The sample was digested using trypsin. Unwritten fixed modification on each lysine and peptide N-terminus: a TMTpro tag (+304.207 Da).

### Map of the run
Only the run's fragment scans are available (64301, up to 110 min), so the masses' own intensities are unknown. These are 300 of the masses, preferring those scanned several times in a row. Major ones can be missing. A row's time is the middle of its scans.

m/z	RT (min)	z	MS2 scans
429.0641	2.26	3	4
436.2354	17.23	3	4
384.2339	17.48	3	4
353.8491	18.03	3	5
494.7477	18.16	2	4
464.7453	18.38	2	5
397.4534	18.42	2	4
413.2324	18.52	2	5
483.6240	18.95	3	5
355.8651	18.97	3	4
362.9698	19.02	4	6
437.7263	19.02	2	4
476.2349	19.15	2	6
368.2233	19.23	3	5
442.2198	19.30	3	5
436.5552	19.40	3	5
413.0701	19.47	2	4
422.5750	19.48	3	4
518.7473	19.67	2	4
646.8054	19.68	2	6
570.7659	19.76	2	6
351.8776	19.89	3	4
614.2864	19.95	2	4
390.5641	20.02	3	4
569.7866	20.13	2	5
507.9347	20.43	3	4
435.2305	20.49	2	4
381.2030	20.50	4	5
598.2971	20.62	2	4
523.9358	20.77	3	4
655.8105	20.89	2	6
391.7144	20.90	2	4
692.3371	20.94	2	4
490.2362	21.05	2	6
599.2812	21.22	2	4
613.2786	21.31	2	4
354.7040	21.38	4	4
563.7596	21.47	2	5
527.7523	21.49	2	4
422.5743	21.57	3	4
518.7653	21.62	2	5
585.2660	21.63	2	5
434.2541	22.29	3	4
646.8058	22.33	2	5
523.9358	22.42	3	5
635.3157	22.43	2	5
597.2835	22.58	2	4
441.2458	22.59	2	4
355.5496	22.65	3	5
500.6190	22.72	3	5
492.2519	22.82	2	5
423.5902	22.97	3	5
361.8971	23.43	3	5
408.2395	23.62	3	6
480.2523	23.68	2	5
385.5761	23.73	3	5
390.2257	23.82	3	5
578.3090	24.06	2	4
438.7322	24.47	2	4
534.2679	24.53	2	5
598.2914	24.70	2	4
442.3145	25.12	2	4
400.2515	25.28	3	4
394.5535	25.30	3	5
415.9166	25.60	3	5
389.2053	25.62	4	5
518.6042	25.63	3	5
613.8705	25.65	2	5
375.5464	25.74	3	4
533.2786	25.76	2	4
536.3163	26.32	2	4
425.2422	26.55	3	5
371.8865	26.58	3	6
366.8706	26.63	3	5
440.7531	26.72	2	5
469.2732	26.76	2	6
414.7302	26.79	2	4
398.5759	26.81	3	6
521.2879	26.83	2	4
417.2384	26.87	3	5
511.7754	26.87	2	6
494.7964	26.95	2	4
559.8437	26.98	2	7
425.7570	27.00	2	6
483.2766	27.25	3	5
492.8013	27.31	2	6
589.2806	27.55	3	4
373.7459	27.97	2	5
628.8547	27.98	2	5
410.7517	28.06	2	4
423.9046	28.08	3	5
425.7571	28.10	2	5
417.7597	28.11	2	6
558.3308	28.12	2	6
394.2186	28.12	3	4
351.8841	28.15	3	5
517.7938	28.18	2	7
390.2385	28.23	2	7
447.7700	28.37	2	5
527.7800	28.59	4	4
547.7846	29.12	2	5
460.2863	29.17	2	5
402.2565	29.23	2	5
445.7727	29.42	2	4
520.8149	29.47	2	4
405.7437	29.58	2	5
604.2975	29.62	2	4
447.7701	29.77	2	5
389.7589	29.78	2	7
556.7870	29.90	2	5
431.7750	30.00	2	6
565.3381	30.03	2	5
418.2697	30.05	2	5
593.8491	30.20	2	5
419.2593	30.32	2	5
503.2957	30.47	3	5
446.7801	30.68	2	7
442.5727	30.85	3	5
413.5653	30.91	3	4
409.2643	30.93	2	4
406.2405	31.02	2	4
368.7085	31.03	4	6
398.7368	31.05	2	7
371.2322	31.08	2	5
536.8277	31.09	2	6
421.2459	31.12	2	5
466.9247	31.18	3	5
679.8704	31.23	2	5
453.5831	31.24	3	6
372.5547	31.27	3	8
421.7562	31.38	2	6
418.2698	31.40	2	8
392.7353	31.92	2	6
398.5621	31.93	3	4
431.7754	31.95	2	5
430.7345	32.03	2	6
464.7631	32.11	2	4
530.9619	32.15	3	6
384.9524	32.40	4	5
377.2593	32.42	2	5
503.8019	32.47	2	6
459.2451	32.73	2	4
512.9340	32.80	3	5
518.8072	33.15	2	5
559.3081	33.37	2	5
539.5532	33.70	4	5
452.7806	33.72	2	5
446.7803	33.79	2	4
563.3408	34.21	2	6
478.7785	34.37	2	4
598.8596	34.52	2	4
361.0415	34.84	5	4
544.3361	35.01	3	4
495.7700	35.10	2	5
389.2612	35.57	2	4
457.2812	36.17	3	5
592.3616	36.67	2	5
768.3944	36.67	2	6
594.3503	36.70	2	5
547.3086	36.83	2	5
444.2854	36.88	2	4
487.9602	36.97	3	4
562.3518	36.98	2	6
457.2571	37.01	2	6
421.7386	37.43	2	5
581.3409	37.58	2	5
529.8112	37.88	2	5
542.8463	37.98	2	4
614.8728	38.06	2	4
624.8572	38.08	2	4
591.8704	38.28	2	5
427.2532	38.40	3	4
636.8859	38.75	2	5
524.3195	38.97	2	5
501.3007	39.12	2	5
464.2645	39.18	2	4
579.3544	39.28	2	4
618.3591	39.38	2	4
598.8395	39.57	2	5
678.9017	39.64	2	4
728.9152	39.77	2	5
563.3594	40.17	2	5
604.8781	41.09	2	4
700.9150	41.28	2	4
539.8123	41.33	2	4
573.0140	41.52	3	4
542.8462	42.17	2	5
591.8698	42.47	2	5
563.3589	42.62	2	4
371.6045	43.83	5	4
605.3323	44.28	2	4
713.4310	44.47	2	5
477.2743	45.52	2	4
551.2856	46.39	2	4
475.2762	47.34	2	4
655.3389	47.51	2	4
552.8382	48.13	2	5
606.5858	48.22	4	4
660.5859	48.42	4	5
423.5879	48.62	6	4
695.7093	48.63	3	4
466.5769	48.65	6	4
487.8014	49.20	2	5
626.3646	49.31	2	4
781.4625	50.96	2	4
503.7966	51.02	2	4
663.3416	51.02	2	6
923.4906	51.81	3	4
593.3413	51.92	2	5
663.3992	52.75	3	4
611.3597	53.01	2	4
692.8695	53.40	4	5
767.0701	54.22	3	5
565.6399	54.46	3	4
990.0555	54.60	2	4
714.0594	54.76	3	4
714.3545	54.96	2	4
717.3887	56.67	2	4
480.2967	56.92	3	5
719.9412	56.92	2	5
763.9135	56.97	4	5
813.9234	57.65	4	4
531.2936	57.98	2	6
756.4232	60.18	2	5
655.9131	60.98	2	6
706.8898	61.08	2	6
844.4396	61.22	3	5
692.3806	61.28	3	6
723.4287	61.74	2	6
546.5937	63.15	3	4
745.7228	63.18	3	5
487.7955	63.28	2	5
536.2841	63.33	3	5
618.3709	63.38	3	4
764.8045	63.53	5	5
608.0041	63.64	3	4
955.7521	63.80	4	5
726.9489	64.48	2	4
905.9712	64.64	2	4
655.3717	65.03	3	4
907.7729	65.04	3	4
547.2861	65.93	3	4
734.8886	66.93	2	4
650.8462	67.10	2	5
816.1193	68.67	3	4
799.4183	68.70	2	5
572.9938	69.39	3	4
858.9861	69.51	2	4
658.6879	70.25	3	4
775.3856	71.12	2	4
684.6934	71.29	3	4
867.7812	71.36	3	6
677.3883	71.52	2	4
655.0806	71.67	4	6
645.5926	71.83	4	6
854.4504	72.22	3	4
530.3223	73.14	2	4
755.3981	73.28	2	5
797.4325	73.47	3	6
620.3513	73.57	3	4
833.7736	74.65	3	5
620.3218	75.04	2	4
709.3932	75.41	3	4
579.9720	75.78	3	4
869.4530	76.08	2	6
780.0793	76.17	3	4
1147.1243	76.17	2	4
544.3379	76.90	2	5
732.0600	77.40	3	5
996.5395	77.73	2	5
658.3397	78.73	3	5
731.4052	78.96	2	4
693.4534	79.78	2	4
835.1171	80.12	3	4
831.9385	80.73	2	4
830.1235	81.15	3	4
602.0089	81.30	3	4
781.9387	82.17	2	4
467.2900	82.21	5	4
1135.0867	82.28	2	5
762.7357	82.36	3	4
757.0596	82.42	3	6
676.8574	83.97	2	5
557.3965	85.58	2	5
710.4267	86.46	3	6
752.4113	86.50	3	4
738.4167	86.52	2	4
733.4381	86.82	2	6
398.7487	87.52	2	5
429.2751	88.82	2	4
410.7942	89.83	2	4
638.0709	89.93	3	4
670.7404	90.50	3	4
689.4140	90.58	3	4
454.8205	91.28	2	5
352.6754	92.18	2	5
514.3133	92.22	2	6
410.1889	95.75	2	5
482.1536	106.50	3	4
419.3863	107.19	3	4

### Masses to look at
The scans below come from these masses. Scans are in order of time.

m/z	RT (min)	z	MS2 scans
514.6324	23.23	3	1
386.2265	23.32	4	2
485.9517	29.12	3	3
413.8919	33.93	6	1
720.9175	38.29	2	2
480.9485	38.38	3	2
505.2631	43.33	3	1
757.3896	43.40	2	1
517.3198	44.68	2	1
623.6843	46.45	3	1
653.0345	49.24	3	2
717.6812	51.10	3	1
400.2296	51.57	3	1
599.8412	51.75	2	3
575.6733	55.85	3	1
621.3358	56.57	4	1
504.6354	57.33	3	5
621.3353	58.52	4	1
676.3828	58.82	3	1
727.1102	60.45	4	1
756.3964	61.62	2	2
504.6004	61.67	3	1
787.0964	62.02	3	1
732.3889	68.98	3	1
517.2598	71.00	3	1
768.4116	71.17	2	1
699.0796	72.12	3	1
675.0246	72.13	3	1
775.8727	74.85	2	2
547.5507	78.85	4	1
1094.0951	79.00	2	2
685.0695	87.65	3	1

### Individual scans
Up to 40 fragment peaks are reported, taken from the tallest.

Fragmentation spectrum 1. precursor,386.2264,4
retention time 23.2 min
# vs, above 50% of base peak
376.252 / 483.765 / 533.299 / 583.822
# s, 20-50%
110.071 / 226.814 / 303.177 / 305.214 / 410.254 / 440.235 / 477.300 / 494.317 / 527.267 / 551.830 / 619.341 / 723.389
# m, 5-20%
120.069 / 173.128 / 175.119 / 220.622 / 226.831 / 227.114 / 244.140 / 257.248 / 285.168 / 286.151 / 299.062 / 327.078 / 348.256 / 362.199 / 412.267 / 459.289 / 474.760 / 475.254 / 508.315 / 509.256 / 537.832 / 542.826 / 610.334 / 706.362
Fragment annotation:
ion	m/z
y(1)	175.119
y(2)	303.177
y(3)	440.235
y(3)++	220.622
y(4)	527.267
y(6)	723.389
y(6)++	362.199
y(8)++	483.765
y(9)++	533.299
y(10)++	583.822
b(1)	376.252
b(2)	477.300
b(5)++	410.254
b(7)++	508.315
b(8)++	551.830
y(2)-H2O	285.168
y(2)-NH3	286.151
y(4)-H2O	509.256
y(6)-NH3	706.362
y(8)-H2O++	474.760
y(8)-NH3++	475.254
b(2)-H2O	459.289
b(8)-H2O++	542.826
a(1)	348.256
internal SR	244.140
immonium H	110.071
whole tag	305.214
First choice: ATVSRPVSHQR
Estimated probability: 0.99

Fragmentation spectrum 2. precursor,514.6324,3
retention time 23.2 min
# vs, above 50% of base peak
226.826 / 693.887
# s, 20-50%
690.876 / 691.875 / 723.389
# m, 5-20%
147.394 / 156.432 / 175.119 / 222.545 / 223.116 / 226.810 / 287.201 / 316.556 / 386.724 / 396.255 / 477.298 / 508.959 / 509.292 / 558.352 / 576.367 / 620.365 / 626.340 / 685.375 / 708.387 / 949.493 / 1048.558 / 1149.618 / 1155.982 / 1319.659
Same neutral mass as scan 1, in a different charge state and at about the same time. The peaks in common include that scan's b(2), y(1) and y(6).
Fragment annotation:
ion	m/z
y(1)	175.119
y(5)	626.340
y(6)	723.389
b(2)	477.298
b(3)	576.367
b(9)++	620.365
y(8)-NH3	949.493
y(9)-NH3	1048.558
y(10)-NH3	1149.618
b(3)-H2O	558.352
parent-NH3+++	508.959
parent-NH3+++ isotope	509.292
First choice: ATVSRPVSHQR
Estimated probability: 0.99

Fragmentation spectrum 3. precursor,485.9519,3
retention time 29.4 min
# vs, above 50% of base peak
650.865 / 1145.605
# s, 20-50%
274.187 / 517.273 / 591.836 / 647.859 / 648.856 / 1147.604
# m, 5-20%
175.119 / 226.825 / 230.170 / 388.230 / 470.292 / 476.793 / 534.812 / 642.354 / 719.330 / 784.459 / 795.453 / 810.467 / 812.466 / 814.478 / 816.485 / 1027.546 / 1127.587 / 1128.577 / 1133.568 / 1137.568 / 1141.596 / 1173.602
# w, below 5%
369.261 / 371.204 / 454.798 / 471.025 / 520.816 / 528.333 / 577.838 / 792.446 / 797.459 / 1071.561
Fragment annotation:
ion	m/z
y(1)	175.119
y(2)	274.187
y(3)	388.230
y(4)	517.273
y(6)	719.330
b(1)++	369.261
b(3)++	470.292
b(4)++	534.812
b(5)++	591.836
y(3)-NH3	371.204
First choice: KSDQ(deam)NVR
Estimated probability: 0.99

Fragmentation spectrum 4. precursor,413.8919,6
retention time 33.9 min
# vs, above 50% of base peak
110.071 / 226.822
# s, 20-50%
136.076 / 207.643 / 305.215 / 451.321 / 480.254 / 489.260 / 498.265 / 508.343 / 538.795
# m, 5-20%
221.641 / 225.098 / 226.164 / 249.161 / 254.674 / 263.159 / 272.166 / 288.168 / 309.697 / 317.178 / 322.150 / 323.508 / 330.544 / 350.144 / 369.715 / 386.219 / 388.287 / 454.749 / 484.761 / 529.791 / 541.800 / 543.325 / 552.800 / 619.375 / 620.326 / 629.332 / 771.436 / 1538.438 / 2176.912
Fragment annotation:
ion	m/z
y(1)	451.321
y(1)++	226.164
y(2)	508.343
y(2)++	254.674
y(14)^6	323.508
b(1)++	221.641
b(2)	543.325
b(2)++	272.166
b(4)	771.436
b(4)++	386.219
b(5)++	454.749
b(6)++	498.265
b(8)++	629.332
y(3)-NH3	619.375
y(6)-NH3++	484.761
y(7)-H2O++	552.800
b(2)-H2O++	263.159
b(6)-H2O++	489.260
b(7)-H2O++	538.795
b(8)-H2O++	620.326
internal HS	225.098
internal HPD	350.144
immonium H	110.071
immonium Y	136.076
whole tag	305.215
First choice: HTVEHSVYVHPDHQGK
Estimated probability: 0.99

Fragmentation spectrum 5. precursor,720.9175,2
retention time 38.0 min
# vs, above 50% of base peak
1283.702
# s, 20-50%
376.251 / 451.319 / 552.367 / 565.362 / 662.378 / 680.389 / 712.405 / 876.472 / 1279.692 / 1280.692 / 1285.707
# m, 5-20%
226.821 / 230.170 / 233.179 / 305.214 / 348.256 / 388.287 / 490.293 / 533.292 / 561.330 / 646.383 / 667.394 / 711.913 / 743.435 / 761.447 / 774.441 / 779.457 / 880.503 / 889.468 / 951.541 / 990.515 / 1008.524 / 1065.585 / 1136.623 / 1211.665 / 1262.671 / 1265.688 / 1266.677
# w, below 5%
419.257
Fragment annotation:
ion	m/z
y(1)	451.319
y(2)	565.362
y(3)	680.389
y(4)	779.457
y(5)	880.503
y(6)	951.541
y(7)	1065.585
y(7)++	533.292
b(1)	376.251
b(2)	490.293
b(3)	561.330
b(4)	662.378
b(5)	761.447
b(6)	876.472
b(7)	990.515
b(5)-H2O	743.435
a(1)	348.256
parent-H2O++	711.913
parent-NH3++	712.405
whole tag	305.214
First choice: ANATVDNK
Estimated probability: 0.99

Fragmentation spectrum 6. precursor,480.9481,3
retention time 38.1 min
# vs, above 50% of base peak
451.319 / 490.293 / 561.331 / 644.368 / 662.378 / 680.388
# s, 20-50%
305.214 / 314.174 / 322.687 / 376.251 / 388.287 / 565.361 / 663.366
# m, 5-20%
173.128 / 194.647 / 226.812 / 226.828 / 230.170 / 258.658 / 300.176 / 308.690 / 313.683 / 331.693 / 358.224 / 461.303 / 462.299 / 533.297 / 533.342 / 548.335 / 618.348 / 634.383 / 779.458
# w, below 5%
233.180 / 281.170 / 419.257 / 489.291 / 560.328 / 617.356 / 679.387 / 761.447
The same neutral mass as scan 5, in a different charge state and at about the same time. Shared peaks include that scan's b(3), b(4), b(5), y(1), y(2), y(3), y(4) and y(7)++.
Fragment annotation:
ion	m/z
y(1)	451.319
y(2)	565.361
y(3)	680.388
y(4)	779.458
y(7)++	533.297
b(1)	376.251
b(2)	490.293
b(3)	561.331
b(4)	662.378
b(5)	761.447
y(2)-NH3	548.335
y(3)-NH3	663.366
y(3)-H2O++	331.693
b(4)-H2O	644.368
a(2)	462.299
a(4)	634.383
whole tag	305.214
First choice: ANATVDNK
Estimated probability: 0.99

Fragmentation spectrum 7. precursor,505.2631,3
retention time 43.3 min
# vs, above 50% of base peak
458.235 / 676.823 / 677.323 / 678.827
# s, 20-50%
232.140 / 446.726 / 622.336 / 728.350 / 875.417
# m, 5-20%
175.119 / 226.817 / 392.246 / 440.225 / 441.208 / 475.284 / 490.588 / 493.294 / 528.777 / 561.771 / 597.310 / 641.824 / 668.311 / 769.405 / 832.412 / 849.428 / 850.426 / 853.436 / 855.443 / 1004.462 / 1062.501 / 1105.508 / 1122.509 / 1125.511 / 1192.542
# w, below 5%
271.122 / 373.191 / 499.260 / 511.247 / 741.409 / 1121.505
Fragment annotation:
ion	m/z
y(1)	175.119
y(2)	232.140
y(4)	458.235
y(6)++	373.191
y(7)++	446.726
y(8)++	511.247
y(9)++	561.771
b(1)	392.246
b(2)	493.294
b(3)	622.336
b(4)	769.405
b(6)++	528.777
b(8)++	641.824
y(4)-H2O	440.225
y(4)-NH3	441.208
y(5)-NH3	597.310
y(6)-NH3	728.350
y(7)-NH3	875.417
y(8)-NH3	1004.462
y(9)-NH3	1105.508
b(2)-H2O	475.284
a(4)	741.409
parent-H2O+++	499.260
First choice: STEFMRPEGR
Estimated probability: 0.99

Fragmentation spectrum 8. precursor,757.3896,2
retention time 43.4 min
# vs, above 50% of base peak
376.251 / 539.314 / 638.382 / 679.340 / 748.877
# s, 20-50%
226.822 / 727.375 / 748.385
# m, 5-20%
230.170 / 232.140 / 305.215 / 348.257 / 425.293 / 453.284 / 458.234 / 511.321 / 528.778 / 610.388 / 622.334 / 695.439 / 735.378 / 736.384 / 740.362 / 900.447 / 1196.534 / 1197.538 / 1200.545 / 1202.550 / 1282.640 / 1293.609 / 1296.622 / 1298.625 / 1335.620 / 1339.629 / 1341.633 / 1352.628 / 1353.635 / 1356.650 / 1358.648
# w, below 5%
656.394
Same neutral mass as scan 7, in a different charge state and at about the same time. Shared peaks include that scan's b(3), b(6)++, y(2) and y(4).
Fragment annotation:
ion	m/z
y(2)	232.140
y(4)	458.234
b(3)	622.334
b(5)	900.447
b(6)++	528.778
b(8)	1282.640
y(6)-H2O	727.375
parent-H2O++	748.385
parent-NH3++	748.877
whole tag	305.215
First choice: STEFMRPEGR
Estimated probability: 0.90

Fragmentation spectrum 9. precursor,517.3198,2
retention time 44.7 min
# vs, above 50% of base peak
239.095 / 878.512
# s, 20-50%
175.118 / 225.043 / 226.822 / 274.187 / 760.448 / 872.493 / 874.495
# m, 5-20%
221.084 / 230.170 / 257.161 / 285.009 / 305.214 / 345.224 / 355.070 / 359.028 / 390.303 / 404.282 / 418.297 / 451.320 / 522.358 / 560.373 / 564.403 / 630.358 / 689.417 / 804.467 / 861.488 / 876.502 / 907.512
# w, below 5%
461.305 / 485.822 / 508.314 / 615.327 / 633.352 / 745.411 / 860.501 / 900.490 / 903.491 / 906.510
Fragment annotation:
ion	m/z
y(1)	175.118
y(2)	274.187
y(3)	345.224
y(6)	630.358
b(1)	404.282
b(2)	461.305
b(3)	560.373
b(4)	689.417
b(5)	760.448
y(2)-NH3	257.161
parent-H2O++	508.314
whole tag	305.214
First choice: VGVEAVR
Estimated probability: 0.98

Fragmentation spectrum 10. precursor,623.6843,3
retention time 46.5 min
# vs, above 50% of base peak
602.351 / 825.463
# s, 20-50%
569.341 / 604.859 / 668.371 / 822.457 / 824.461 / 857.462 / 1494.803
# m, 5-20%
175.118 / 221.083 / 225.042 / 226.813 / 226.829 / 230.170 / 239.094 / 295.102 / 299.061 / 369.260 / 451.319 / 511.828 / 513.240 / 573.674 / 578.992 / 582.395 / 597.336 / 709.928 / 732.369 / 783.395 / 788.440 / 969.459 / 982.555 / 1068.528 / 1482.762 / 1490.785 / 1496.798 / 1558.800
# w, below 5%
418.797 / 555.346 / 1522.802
Fragment annotation:
ion	m/z
y(1)	175.118
y(6)	732.369
b(1)++	369.260
b(2)++	418.797
b(4)++	511.828
b(5)++	569.341
b(6)++	604.859
b(8)++	709.928
y(5)-CH4SO	597.336
y(6)-CH4SO	668.371
y(7)-CH4SO	783.395
y(9)-CH4SO	969.459
y(10)-CH4SO	1068.528
parent-CH4SO+++	602.351
First choice: KVADDAPLM(ox)ER
Estimated probability: 0.99

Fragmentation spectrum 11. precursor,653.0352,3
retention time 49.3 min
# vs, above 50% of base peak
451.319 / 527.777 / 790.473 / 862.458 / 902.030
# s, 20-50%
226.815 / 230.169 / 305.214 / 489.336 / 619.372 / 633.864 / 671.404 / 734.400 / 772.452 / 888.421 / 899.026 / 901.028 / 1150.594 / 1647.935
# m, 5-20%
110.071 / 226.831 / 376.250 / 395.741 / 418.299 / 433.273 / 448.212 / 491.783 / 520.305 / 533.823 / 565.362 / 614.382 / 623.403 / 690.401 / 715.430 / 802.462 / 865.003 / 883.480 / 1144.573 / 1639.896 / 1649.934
Fragment annotation:
ion	m/z
y(1)	451.319
y(2)	565.362
y(4)	790.473
y(4)++	395.741
b(1)	376.250
b(2)	489.336
b(4)	715.430
b(5)	802.462
b(7)++	527.777
immonium H	110.071
whole tag	305.214
First choice: ALPESHDIPQNK
Estimated probability: 0.99

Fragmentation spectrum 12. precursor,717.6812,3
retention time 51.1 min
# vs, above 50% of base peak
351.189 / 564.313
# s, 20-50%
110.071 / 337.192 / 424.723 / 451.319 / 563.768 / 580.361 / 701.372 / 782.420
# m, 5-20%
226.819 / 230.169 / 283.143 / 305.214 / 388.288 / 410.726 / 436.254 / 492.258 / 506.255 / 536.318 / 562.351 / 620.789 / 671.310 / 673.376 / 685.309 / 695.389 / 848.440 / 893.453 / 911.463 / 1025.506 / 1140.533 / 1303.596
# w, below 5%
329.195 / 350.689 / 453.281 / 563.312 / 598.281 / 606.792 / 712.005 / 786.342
Fragment annotation:
ion	m/z
y(1)	451.319
y(2)	580.361
y(3)	695.389
y(4)	782.420
y(5)	911.463
y(6)	1025.506
y(7)	1140.533
y(8)	1303.596
b(1)	436.254
b(2)	564.313
b(3)	701.372
b(3)++	351.189
b(4)	848.440
b(4)++	424.723
b(5)++	506.255
b(6)++	563.768
b(7)++	620.789
b(8)++	685.309
b(10)++	786.342
y(2)-H2O	562.351
y(5)-H2O	893.453
a(2)	536.318
a(3)	673.376
parent-NH3+++	712.005
immonium H	110.071
whole tag	305.214
First choice: MQHFYDNESDEK
Estimated probability: 0.99

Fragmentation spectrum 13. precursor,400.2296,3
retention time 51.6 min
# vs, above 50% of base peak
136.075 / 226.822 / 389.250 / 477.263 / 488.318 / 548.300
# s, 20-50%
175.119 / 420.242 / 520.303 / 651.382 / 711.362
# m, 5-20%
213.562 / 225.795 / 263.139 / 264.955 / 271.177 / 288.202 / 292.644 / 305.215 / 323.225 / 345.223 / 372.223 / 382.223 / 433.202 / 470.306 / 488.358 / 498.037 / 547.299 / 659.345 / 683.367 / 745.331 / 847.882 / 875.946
Fragment annotation:
ion	m/z
y(1)	175.119
y(2)	288.202
y(3)	389.250
y(4)	488.318
y(5)	651.382
b(1)	420.242
b(2)	477.263
b(3)	548.300
b(4)	711.362
y(2)-NH3	271.177
y(3)-NH3	372.223
y(4)-H2O	470.306
a(3)	520.303
a(4)	683.367
internal YV	263.139
immonium Y	136.075
whole tag	305.215
First choice: DGAYVTLR
Estimated probability: 0.99

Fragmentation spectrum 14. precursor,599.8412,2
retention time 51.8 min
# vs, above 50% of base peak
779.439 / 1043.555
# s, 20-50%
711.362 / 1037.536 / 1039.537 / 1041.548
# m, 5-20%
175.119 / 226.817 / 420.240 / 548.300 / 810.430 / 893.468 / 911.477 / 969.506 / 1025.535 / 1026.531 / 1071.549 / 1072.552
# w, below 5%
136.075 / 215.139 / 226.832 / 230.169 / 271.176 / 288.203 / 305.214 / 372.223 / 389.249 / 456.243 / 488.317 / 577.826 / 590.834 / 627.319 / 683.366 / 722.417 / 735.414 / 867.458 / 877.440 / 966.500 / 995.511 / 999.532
Same neutral mass as scan 13, at another charge and at about the same time. The peaks in common include scan 13's b(1), b(3), b(4), y(1), y(2), y(3) and y(4).
Fragment annotation:
ion	m/z
y(1)	175.119
y(2)	288.203
y(3)	389.249
y(4)	488.317
y(6)	722.417
y(7)	779.439
b(1)	420.240
b(3)	548.300
b(4)	711.362
b(5)	810.430
b(6)	911.477
y(2)-NH3	271.176
y(3)-NH3	372.223
b(6)-H2O	893.468
a(4)	683.366
parent-H2O++	590.834
immonium Y	136.075
whole tag	305.214
First choice: DGAYVTLR
Estimated probability: 0.99

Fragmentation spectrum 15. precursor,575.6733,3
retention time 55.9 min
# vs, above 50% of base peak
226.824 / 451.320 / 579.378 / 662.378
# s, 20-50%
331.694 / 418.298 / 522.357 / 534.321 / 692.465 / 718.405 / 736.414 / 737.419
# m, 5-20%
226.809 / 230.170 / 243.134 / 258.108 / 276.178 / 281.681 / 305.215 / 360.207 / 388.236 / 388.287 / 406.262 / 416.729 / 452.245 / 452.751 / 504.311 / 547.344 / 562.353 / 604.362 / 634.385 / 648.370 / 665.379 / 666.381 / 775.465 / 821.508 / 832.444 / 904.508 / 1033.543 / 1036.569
Fragment annotation:
ion	m/z
y(1)	451.320
y(2)	579.378
y(3)	692.465
y(4)	821.508
b(1)	406.262
b(2)	534.321
b(3)	662.378
b(4)	775.465
b(5)	904.508
b(6)	1033.543
y(2)-NH3	562.353
y(2)-NH3++	281.681
a(3)	634.385
internal IE	243.134
whole tag	305.215
First choice: TQQIEELQK
Estimated probability: 0.99

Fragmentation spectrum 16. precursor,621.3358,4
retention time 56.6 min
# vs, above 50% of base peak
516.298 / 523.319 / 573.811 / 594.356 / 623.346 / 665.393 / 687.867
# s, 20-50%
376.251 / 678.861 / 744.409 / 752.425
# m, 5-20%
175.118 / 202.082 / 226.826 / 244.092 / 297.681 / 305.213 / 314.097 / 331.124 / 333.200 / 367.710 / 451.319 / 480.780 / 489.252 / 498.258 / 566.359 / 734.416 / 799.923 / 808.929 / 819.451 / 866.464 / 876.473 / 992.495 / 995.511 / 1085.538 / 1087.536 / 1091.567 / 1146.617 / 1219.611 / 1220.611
Fragment annotation:
ion	m/z
y(1)	175.118
y(5)++	480.780
y(6)++	516.298
y(7)	1146.617
y(7)++	573.811
y(8)++	623.346
y(9)++	687.867
y(10)++	744.409
y(11)++	808.929
b(1)	376.251
b(2)	523.319
b(3)	594.356
b(4)	665.393
b(5)	752.425
b(6)	866.464
b(7)	995.511
y(9)-H2O++	678.861
y(11)-H2O++	799.923
b(5)-H2O	734.416
b(8)-NH3	1091.567
b(9)-NH3	1220.611
a(3)	566.359
internal SN	202.082
internal NE	244.092
internal SNE	331.124
whole tag	305.213
First choice: AFAASNELEVN(deam)ATHKDR
Estimated probability: 0.99

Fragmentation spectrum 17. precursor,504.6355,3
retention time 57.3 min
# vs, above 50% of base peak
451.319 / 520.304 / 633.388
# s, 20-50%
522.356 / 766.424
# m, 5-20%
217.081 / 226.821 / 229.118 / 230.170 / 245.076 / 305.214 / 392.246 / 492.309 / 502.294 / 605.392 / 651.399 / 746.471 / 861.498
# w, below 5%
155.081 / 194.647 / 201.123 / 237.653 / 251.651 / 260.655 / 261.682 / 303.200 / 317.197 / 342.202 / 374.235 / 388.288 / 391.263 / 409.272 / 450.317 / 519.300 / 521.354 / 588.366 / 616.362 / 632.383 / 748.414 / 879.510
Fragment annotation:
ion	m/z
y(1)	451.319
y(2)	522.356
y(2)++	261.682
y(3)	651.399
y(4)	766.424
y(5)	879.510
b(1)	392.246
b(2)	520.304
b(3)	633.388
b(4)	746.471
b(5)	861.498
y(3)-H2O++	317.197
y(4)-H2O	748.414
b(2)-H2O	502.294
b(3)-NH3	616.362
a(2)	492.309
a(3)	605.392
internal LD-CO	201.123
internal DE-CO	217.081
internal LD	229.118
internal DE	245.076
internal ILD	342.202
whole tag	305.214
First choice: SQILDEAK
Estimated probability: 0.99

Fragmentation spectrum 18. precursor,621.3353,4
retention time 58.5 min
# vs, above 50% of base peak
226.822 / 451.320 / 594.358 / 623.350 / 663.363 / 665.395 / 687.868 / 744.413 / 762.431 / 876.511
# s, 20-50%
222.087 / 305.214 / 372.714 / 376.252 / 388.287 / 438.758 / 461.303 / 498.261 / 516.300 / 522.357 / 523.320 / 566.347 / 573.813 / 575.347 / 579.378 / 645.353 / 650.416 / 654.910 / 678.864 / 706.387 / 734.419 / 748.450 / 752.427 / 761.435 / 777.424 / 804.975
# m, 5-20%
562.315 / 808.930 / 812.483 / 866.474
Same precursor as scan 16, but 2 min later. The peaks in common include scan 16's b(5), b(6), y(6)++, y(7)++, y(8)++, y(9)++, y(10)++ and y(11)++.
Fragment annotation:
ion	m/z
y(6)++	516.300
y(7)++	573.813
y(8)++	623.350
y(9)++	687.868
y(10)++	744.413
y(11)++	808.930
b(1)	376.252
b(2)	523.320
b(3)	594.358
b(4)	665.395
b(5)	752.427
b(6)	866.474
y(9)-H2O++	678.864
b(5)-H2O	734.419
whole tag	305.214
First choice: AFAASNELEVN(deam)ATHKDR
Estimated probability: 0.98

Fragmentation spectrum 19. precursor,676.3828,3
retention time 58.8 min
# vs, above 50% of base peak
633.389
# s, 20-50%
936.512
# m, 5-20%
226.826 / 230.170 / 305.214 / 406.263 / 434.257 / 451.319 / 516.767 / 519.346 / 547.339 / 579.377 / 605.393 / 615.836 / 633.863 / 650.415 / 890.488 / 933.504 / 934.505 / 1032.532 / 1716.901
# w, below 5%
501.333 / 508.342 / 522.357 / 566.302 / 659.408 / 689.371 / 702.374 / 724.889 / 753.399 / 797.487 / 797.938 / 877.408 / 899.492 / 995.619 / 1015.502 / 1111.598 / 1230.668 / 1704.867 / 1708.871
Fragment annotation:
ion	m/z
y(1)	451.319
y(2)	522.357
y(3)	579.377
y(4)	650.415
y(5)	797.487
y(7)	995.619
b(1)	434.257
b(6)	1032.532
b(6)++	516.767
b(7)++	566.302
b(8)	1230.668
b(8)++	615.836
b(9)++	689.371
b(10)++	724.889
b(11)++	753.399
y(4)-NH3	633.389
b(3)-NH3	702.374
b(5)-H2O	899.492
b(6)-NH3	1015.502
a(1)	406.263
whole tag	305.214
First choice: EERPTDVVFAGAK
Estimated probability: 0.99

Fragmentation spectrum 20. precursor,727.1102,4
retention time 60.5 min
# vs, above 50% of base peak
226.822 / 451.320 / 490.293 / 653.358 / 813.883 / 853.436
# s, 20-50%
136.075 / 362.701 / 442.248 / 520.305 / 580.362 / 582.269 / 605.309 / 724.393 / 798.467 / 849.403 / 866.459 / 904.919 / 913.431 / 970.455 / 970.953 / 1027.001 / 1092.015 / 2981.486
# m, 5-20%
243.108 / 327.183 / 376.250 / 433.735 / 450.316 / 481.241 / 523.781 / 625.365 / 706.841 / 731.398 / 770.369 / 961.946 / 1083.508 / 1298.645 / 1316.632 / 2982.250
Fragment annotation:
ion	m/z
y(7)++	442.248
y(8)++	523.781
y(9)++	605.309
y(12)++	770.369
y(13)++	813.883
y(14)++	849.403
y(15)++	913.431
y(16)++	970.455
y(17)++	1027.001
b(1)	376.250
b(2)	490.293
b(3)	653.358
b(4)	724.393
b(5)	853.436
y(7)-NH3	866.459
y(7)-NH3++	433.735
y(15)-NH3++	904.919
y(16)-NH3++	961.946
a(3)	625.365
internal NQ	243.108
immonium Y	136.075
y(16)++ isotope	970.953
First choice: ANYAELNQASQSDYYPPNRPFR
Estimated probability: 0.99

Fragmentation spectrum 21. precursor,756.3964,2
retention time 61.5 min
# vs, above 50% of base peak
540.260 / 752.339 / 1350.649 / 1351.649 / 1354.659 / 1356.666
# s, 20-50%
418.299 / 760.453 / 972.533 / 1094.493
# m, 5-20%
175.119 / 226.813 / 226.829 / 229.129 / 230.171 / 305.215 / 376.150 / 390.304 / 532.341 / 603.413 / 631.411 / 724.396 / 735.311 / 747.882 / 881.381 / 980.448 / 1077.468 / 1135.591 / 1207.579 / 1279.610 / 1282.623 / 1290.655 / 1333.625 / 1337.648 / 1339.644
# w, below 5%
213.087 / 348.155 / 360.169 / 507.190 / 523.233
Fragment annotation:
ion	m/z
y(1)	175.119
y(4)	540.260
y(6)	752.339
y(7)	881.381
y(8)	980.448
y(9)	1094.493
b(1)	418.299
b(2)	532.341
b(3)	631.411
b(4)	760.453
b(6)	972.533
b(7)	1135.591
y(2)-NH3	229.129
y(3)-NH3	360.169
y(4)-NH3	523.233
y(6)-NH3	735.311
y(9)-NH3	1077.468
a(1)	390.304
a(3)	603.413
parent-NH3++	747.882
internal PD	213.087
internal PDY	376.150
internal PDYM	507.190
whole tag	305.215
First choice: INVEPDYMAR
Estimated probability: 0.99

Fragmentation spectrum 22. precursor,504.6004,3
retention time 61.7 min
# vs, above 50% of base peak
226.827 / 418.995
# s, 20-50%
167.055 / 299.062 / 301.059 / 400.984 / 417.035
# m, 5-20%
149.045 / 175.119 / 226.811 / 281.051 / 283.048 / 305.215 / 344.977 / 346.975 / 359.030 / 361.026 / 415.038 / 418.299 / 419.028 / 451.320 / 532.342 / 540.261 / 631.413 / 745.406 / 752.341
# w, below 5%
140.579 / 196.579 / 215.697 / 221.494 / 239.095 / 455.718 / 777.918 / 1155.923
Same neutral mass as scan 21, at another charge and at about the same time. Shared peaks include that scan's b(1), b(2), b(3), y(1), y(4) and y(6).
Fragment annotation:
ion	m/z
y(1)	175.119
y(4)	540.261
y(6)	752.341
b(1)	418.299
b(2)	532.342
b(3)	631.413
whole tag	305.215
First choice: INVEPDYMAR
Estimated probability: 0.90

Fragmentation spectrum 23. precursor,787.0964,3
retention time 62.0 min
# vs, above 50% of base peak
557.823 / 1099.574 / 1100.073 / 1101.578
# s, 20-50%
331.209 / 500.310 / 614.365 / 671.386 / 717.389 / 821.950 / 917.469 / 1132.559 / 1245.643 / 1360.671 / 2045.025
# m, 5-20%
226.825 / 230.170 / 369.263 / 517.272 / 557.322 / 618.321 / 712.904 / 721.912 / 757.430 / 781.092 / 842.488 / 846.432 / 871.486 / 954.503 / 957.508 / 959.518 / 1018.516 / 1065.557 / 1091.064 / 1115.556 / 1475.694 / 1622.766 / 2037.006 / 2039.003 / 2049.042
Fragment annotation:
ion	m/z
y(3)	331.209
y(5)	517.272
y(6)	618.321
y(7)	717.389
y(8)	846.432
y(9)	917.469
y(10)	1018.516
y(11)	1132.559
y(12)	1245.643
y(13)	1360.671
y(14)	1475.694
y(15)	1622.766
b(1)++	369.263
b(3)++	500.310
b(4)++	557.823
b(5)++	614.365
b(6)++	671.386
b(7)++	721.912
b(8)++	757.430
b(9)++	821.950
b(10)++	871.486
b(7)-H2O++	712.904
parent-H2O+++	781.092
First choice: KFDDINTAEVTGEGVR
Estimated probability: 0.99

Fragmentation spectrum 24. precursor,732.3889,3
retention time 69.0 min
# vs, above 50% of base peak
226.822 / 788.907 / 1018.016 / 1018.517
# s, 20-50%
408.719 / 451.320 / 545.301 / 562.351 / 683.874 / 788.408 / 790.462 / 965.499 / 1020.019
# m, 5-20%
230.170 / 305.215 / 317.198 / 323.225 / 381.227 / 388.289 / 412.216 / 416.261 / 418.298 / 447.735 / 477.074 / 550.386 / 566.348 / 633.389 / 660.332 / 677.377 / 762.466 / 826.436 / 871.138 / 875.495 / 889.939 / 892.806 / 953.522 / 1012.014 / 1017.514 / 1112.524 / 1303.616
Fragment annotation:
ion	m/z
y(4)	416.261
y(5)	545.301
y(6)	660.332
y(7)++	408.719
y(14)++	788.408
b(1)	418.298
b(4)	677.377
b(5)	790.462
b(6)	953.522
y(10)-NH3	1112.524
a(5)	762.466
whole tag	305.215
y(14)++ isotope	788.907
First choice: LSDGIYLPTDRN(deam)EAIGR
Estimated probability: 0.99

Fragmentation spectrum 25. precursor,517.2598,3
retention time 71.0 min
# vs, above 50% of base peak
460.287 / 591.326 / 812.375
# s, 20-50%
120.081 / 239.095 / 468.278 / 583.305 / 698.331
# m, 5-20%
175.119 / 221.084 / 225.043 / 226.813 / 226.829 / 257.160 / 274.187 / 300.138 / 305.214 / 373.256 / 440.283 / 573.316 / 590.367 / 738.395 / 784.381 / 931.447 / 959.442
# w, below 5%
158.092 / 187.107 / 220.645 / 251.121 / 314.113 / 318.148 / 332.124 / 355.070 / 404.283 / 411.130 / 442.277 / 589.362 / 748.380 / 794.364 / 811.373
Fragment annotation:
ion	m/z
y(1)	175.119
y(2)	274.187
y(3)	373.256
y(4)	460.287
y(5)	591.326
y(6)	738.395
b(1)	468.278
b(2)	583.305
b(3)	698.331
b(4)	812.375
b(5)	959.442
y(1)-NH3	158.092
y(2)-NH3	257.160
y(4)-H2O	442.277
y(5)-H2O	573.316
b(4)-H2O	794.364
a(1)	440.283
a(4)	784.381
a(5)	931.447
internal SV	187.107
internal MSV-H2O	300.138
internal MSV	318.148
immonium F	120.081
whole tag	305.214
First choice: YDDNFMSVVR
Estimated probability: 0.99

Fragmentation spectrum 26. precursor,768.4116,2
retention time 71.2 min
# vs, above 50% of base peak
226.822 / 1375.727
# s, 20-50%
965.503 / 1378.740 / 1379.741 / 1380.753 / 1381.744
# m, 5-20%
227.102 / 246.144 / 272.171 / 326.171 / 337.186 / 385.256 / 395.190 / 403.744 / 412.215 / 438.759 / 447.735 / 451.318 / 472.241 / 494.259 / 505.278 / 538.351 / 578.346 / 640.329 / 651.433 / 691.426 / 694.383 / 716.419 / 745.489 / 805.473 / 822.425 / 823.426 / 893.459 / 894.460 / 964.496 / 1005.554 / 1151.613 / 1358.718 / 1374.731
Fragment annotation: none
First choice: no reliable match

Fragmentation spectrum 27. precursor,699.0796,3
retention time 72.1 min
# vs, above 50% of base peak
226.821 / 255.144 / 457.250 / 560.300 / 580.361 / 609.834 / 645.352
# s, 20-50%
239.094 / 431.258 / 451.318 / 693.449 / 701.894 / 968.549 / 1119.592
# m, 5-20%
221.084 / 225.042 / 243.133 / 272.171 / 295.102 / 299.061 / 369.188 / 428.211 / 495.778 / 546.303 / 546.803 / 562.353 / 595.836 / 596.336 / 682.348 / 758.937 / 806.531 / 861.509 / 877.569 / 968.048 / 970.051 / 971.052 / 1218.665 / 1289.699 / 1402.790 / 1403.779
Fragment annotation:
ion	m/z
y(1)	451.318
y(2)	580.361
y(3)	693.449
y(4)	806.531
y(5)	877.569
b(5)	861.509
b(5)++	431.258
b(6)++	495.778
b(7)	1119.592
b(7)++	560.300
b(8)	1218.665
b(8)++	609.834
b(9)	1289.699
b(9)++	645.352
b(10)	1402.790
b(10)++	701.894
y(2)-H2O	562.353
internal LE	243.133
First choice: RALTDEEVALLEK
Estimated probability: 0.99

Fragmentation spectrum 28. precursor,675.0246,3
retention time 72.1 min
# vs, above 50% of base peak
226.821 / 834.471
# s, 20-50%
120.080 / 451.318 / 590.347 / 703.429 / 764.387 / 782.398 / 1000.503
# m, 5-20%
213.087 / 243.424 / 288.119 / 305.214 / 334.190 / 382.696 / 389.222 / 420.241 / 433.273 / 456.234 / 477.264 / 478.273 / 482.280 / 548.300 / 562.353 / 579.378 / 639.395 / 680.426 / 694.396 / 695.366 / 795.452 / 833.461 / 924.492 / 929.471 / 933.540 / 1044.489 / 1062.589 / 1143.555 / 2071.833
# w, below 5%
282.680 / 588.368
Fragment annotation:
ion	m/z
y(1)	451.318
y(2)	579.378
y(3)	680.426
y(4)	795.452
y(5)	924.492
b(2)	433.273
b(3)	548.300
b(4)	695.366
b(5)	782.398
b(6)	929.471
b(7)	1000.503
y(2)-NH3	562.353
y(4)-H2O++	389.222
b(5)-H2O	764.387
immonium F	120.080
whole tag	305.214
First choice: GAN(deam)FSFAVEDTQK
Estimated probability: 0.99

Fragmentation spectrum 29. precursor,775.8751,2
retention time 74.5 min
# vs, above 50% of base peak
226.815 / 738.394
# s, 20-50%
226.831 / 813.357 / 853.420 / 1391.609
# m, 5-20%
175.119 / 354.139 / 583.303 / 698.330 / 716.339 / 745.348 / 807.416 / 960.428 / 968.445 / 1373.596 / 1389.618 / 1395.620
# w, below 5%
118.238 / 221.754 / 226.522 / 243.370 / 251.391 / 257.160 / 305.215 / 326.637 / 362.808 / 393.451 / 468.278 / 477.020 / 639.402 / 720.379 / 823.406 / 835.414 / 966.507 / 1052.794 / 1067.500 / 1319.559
Against scan 25, the neutral mass is about 0.98 Da heavier. Recurring here: that scan's b(1), b(2), b(3), y(1) and y(6). Moved by the same mass: scan 25's b(4) to 813.357, b(5) to 960.428.
Fragment annotation:
ion	m/z
y(1)	175.119
y(6)	738.394
y(7)	853.420
y(8)	968.445
b(1)	468.278
b(2)	583.303
b(3)	698.330
b(4)	813.357
b(5)	960.428
y(2)-NH3	257.160
y(6)-H2O	720.379
y(7)-H2O	835.414
whole tag	305.215
First choice: YDDN(deam)FMSVVR
Estimated probability: 0.99

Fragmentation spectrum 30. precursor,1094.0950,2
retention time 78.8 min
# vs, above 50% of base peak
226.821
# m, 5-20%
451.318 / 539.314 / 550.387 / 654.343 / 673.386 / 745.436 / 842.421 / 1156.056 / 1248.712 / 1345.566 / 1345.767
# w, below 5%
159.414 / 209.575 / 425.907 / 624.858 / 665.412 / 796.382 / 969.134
Fragment annotation:
ion	m/z
y(1)	451.318
y(2)	550.387
y(3)	665.412
y(8)	1248.712
y(8)++	624.858
y(9)	1345.767
y(9)++	673.386
b(2)	539.314
b(3)	654.343
b(5)	842.421
First choice: YADTSPPPEIFDVK
Estimated probability: 0.99

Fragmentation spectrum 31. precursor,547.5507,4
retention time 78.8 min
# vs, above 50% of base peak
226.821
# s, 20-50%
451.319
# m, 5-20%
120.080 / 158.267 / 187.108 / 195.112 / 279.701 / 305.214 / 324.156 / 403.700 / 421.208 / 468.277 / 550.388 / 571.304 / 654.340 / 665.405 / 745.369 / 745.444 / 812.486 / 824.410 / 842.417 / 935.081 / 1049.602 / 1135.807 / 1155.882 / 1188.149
Same neutral mass as scan 30, in a different charge state and at about the same time. Recurring here: that scan's b(3), b(5), y(1), y(2) and y(3).
Fragment annotation:
ion	m/z
y(1)	451.319
y(2)	550.388
y(3)	665.405
y(4)	812.486
b(1)	468.277
b(3)	654.340
b(5)	842.417
b(5)-H2O	824.410
internal PPE	324.156
internal PPPE	421.208
immonium F	120.080
whole tag	305.214
First choice: YADTSPPPEIFDVK
Estimated probability: 0.99

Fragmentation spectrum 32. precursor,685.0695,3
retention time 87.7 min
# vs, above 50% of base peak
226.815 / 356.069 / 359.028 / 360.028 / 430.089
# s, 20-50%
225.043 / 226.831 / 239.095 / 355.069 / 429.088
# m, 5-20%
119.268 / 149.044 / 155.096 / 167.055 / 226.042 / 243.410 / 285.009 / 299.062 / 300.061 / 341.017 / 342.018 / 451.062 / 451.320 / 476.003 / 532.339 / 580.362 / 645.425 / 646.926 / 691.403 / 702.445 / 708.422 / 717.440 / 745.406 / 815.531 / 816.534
Fragment annotation:
ion	m/z
y(1)	451.320
y(2)	580.362
y(3)	708.422
b(2)	532.339
b(3)	645.425
b(4)	702.445
b(5)	815.531
First choice: NLLGLMQGTLQEK
Estimated probability: 0.90

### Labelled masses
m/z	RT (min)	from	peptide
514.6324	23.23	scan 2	ATVSRPVSHQR
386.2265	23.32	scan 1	ATVSRPVSHQR
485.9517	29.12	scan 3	KSDQ(deam)NVR
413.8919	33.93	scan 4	HTVEHSVYVHPDHQGK
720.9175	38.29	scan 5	ANATVDNK
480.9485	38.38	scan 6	ANATVDNK
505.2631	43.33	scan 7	STEFMRPEGR
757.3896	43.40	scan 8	STEFMRPEGR
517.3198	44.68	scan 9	VGVEAVR
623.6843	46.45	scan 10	KVADDAPLM(ox)ER
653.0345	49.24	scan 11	ALPESHDIPQNK
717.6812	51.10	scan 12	MQHFYDNESDEK
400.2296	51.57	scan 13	DGAYVTLR
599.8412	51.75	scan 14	DGAYVTLR
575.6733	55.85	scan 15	TQQIEELQK
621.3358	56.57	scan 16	AFAASNELEVN(deam)ATHKDR
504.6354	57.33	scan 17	SQILDEAK
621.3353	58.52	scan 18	AFAASNELEVN(deam)ATHKDR
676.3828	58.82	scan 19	EERPTDVVFAGAK
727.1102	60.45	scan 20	ANYAELNQASQSDYYPPNRPFR
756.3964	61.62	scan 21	INVEPDYMAR
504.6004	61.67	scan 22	INVEPDYMAR
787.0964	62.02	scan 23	KFDDINTAEVTGEGVR
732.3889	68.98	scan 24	LSDGIYLPTDRN(deam)EAIGR
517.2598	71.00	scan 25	YDDNFMSVVR
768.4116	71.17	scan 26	unknown
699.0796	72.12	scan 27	RALTDEEVALLEK
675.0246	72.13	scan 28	GAN(deam)FSFAVEDTQK
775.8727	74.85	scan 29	YDDN(deam)FMSVVR
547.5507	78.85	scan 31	YADTSPPPEIFDVK
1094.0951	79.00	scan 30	YADTSPPPEIFDVK
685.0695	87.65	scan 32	NLLGLMQGTLQEK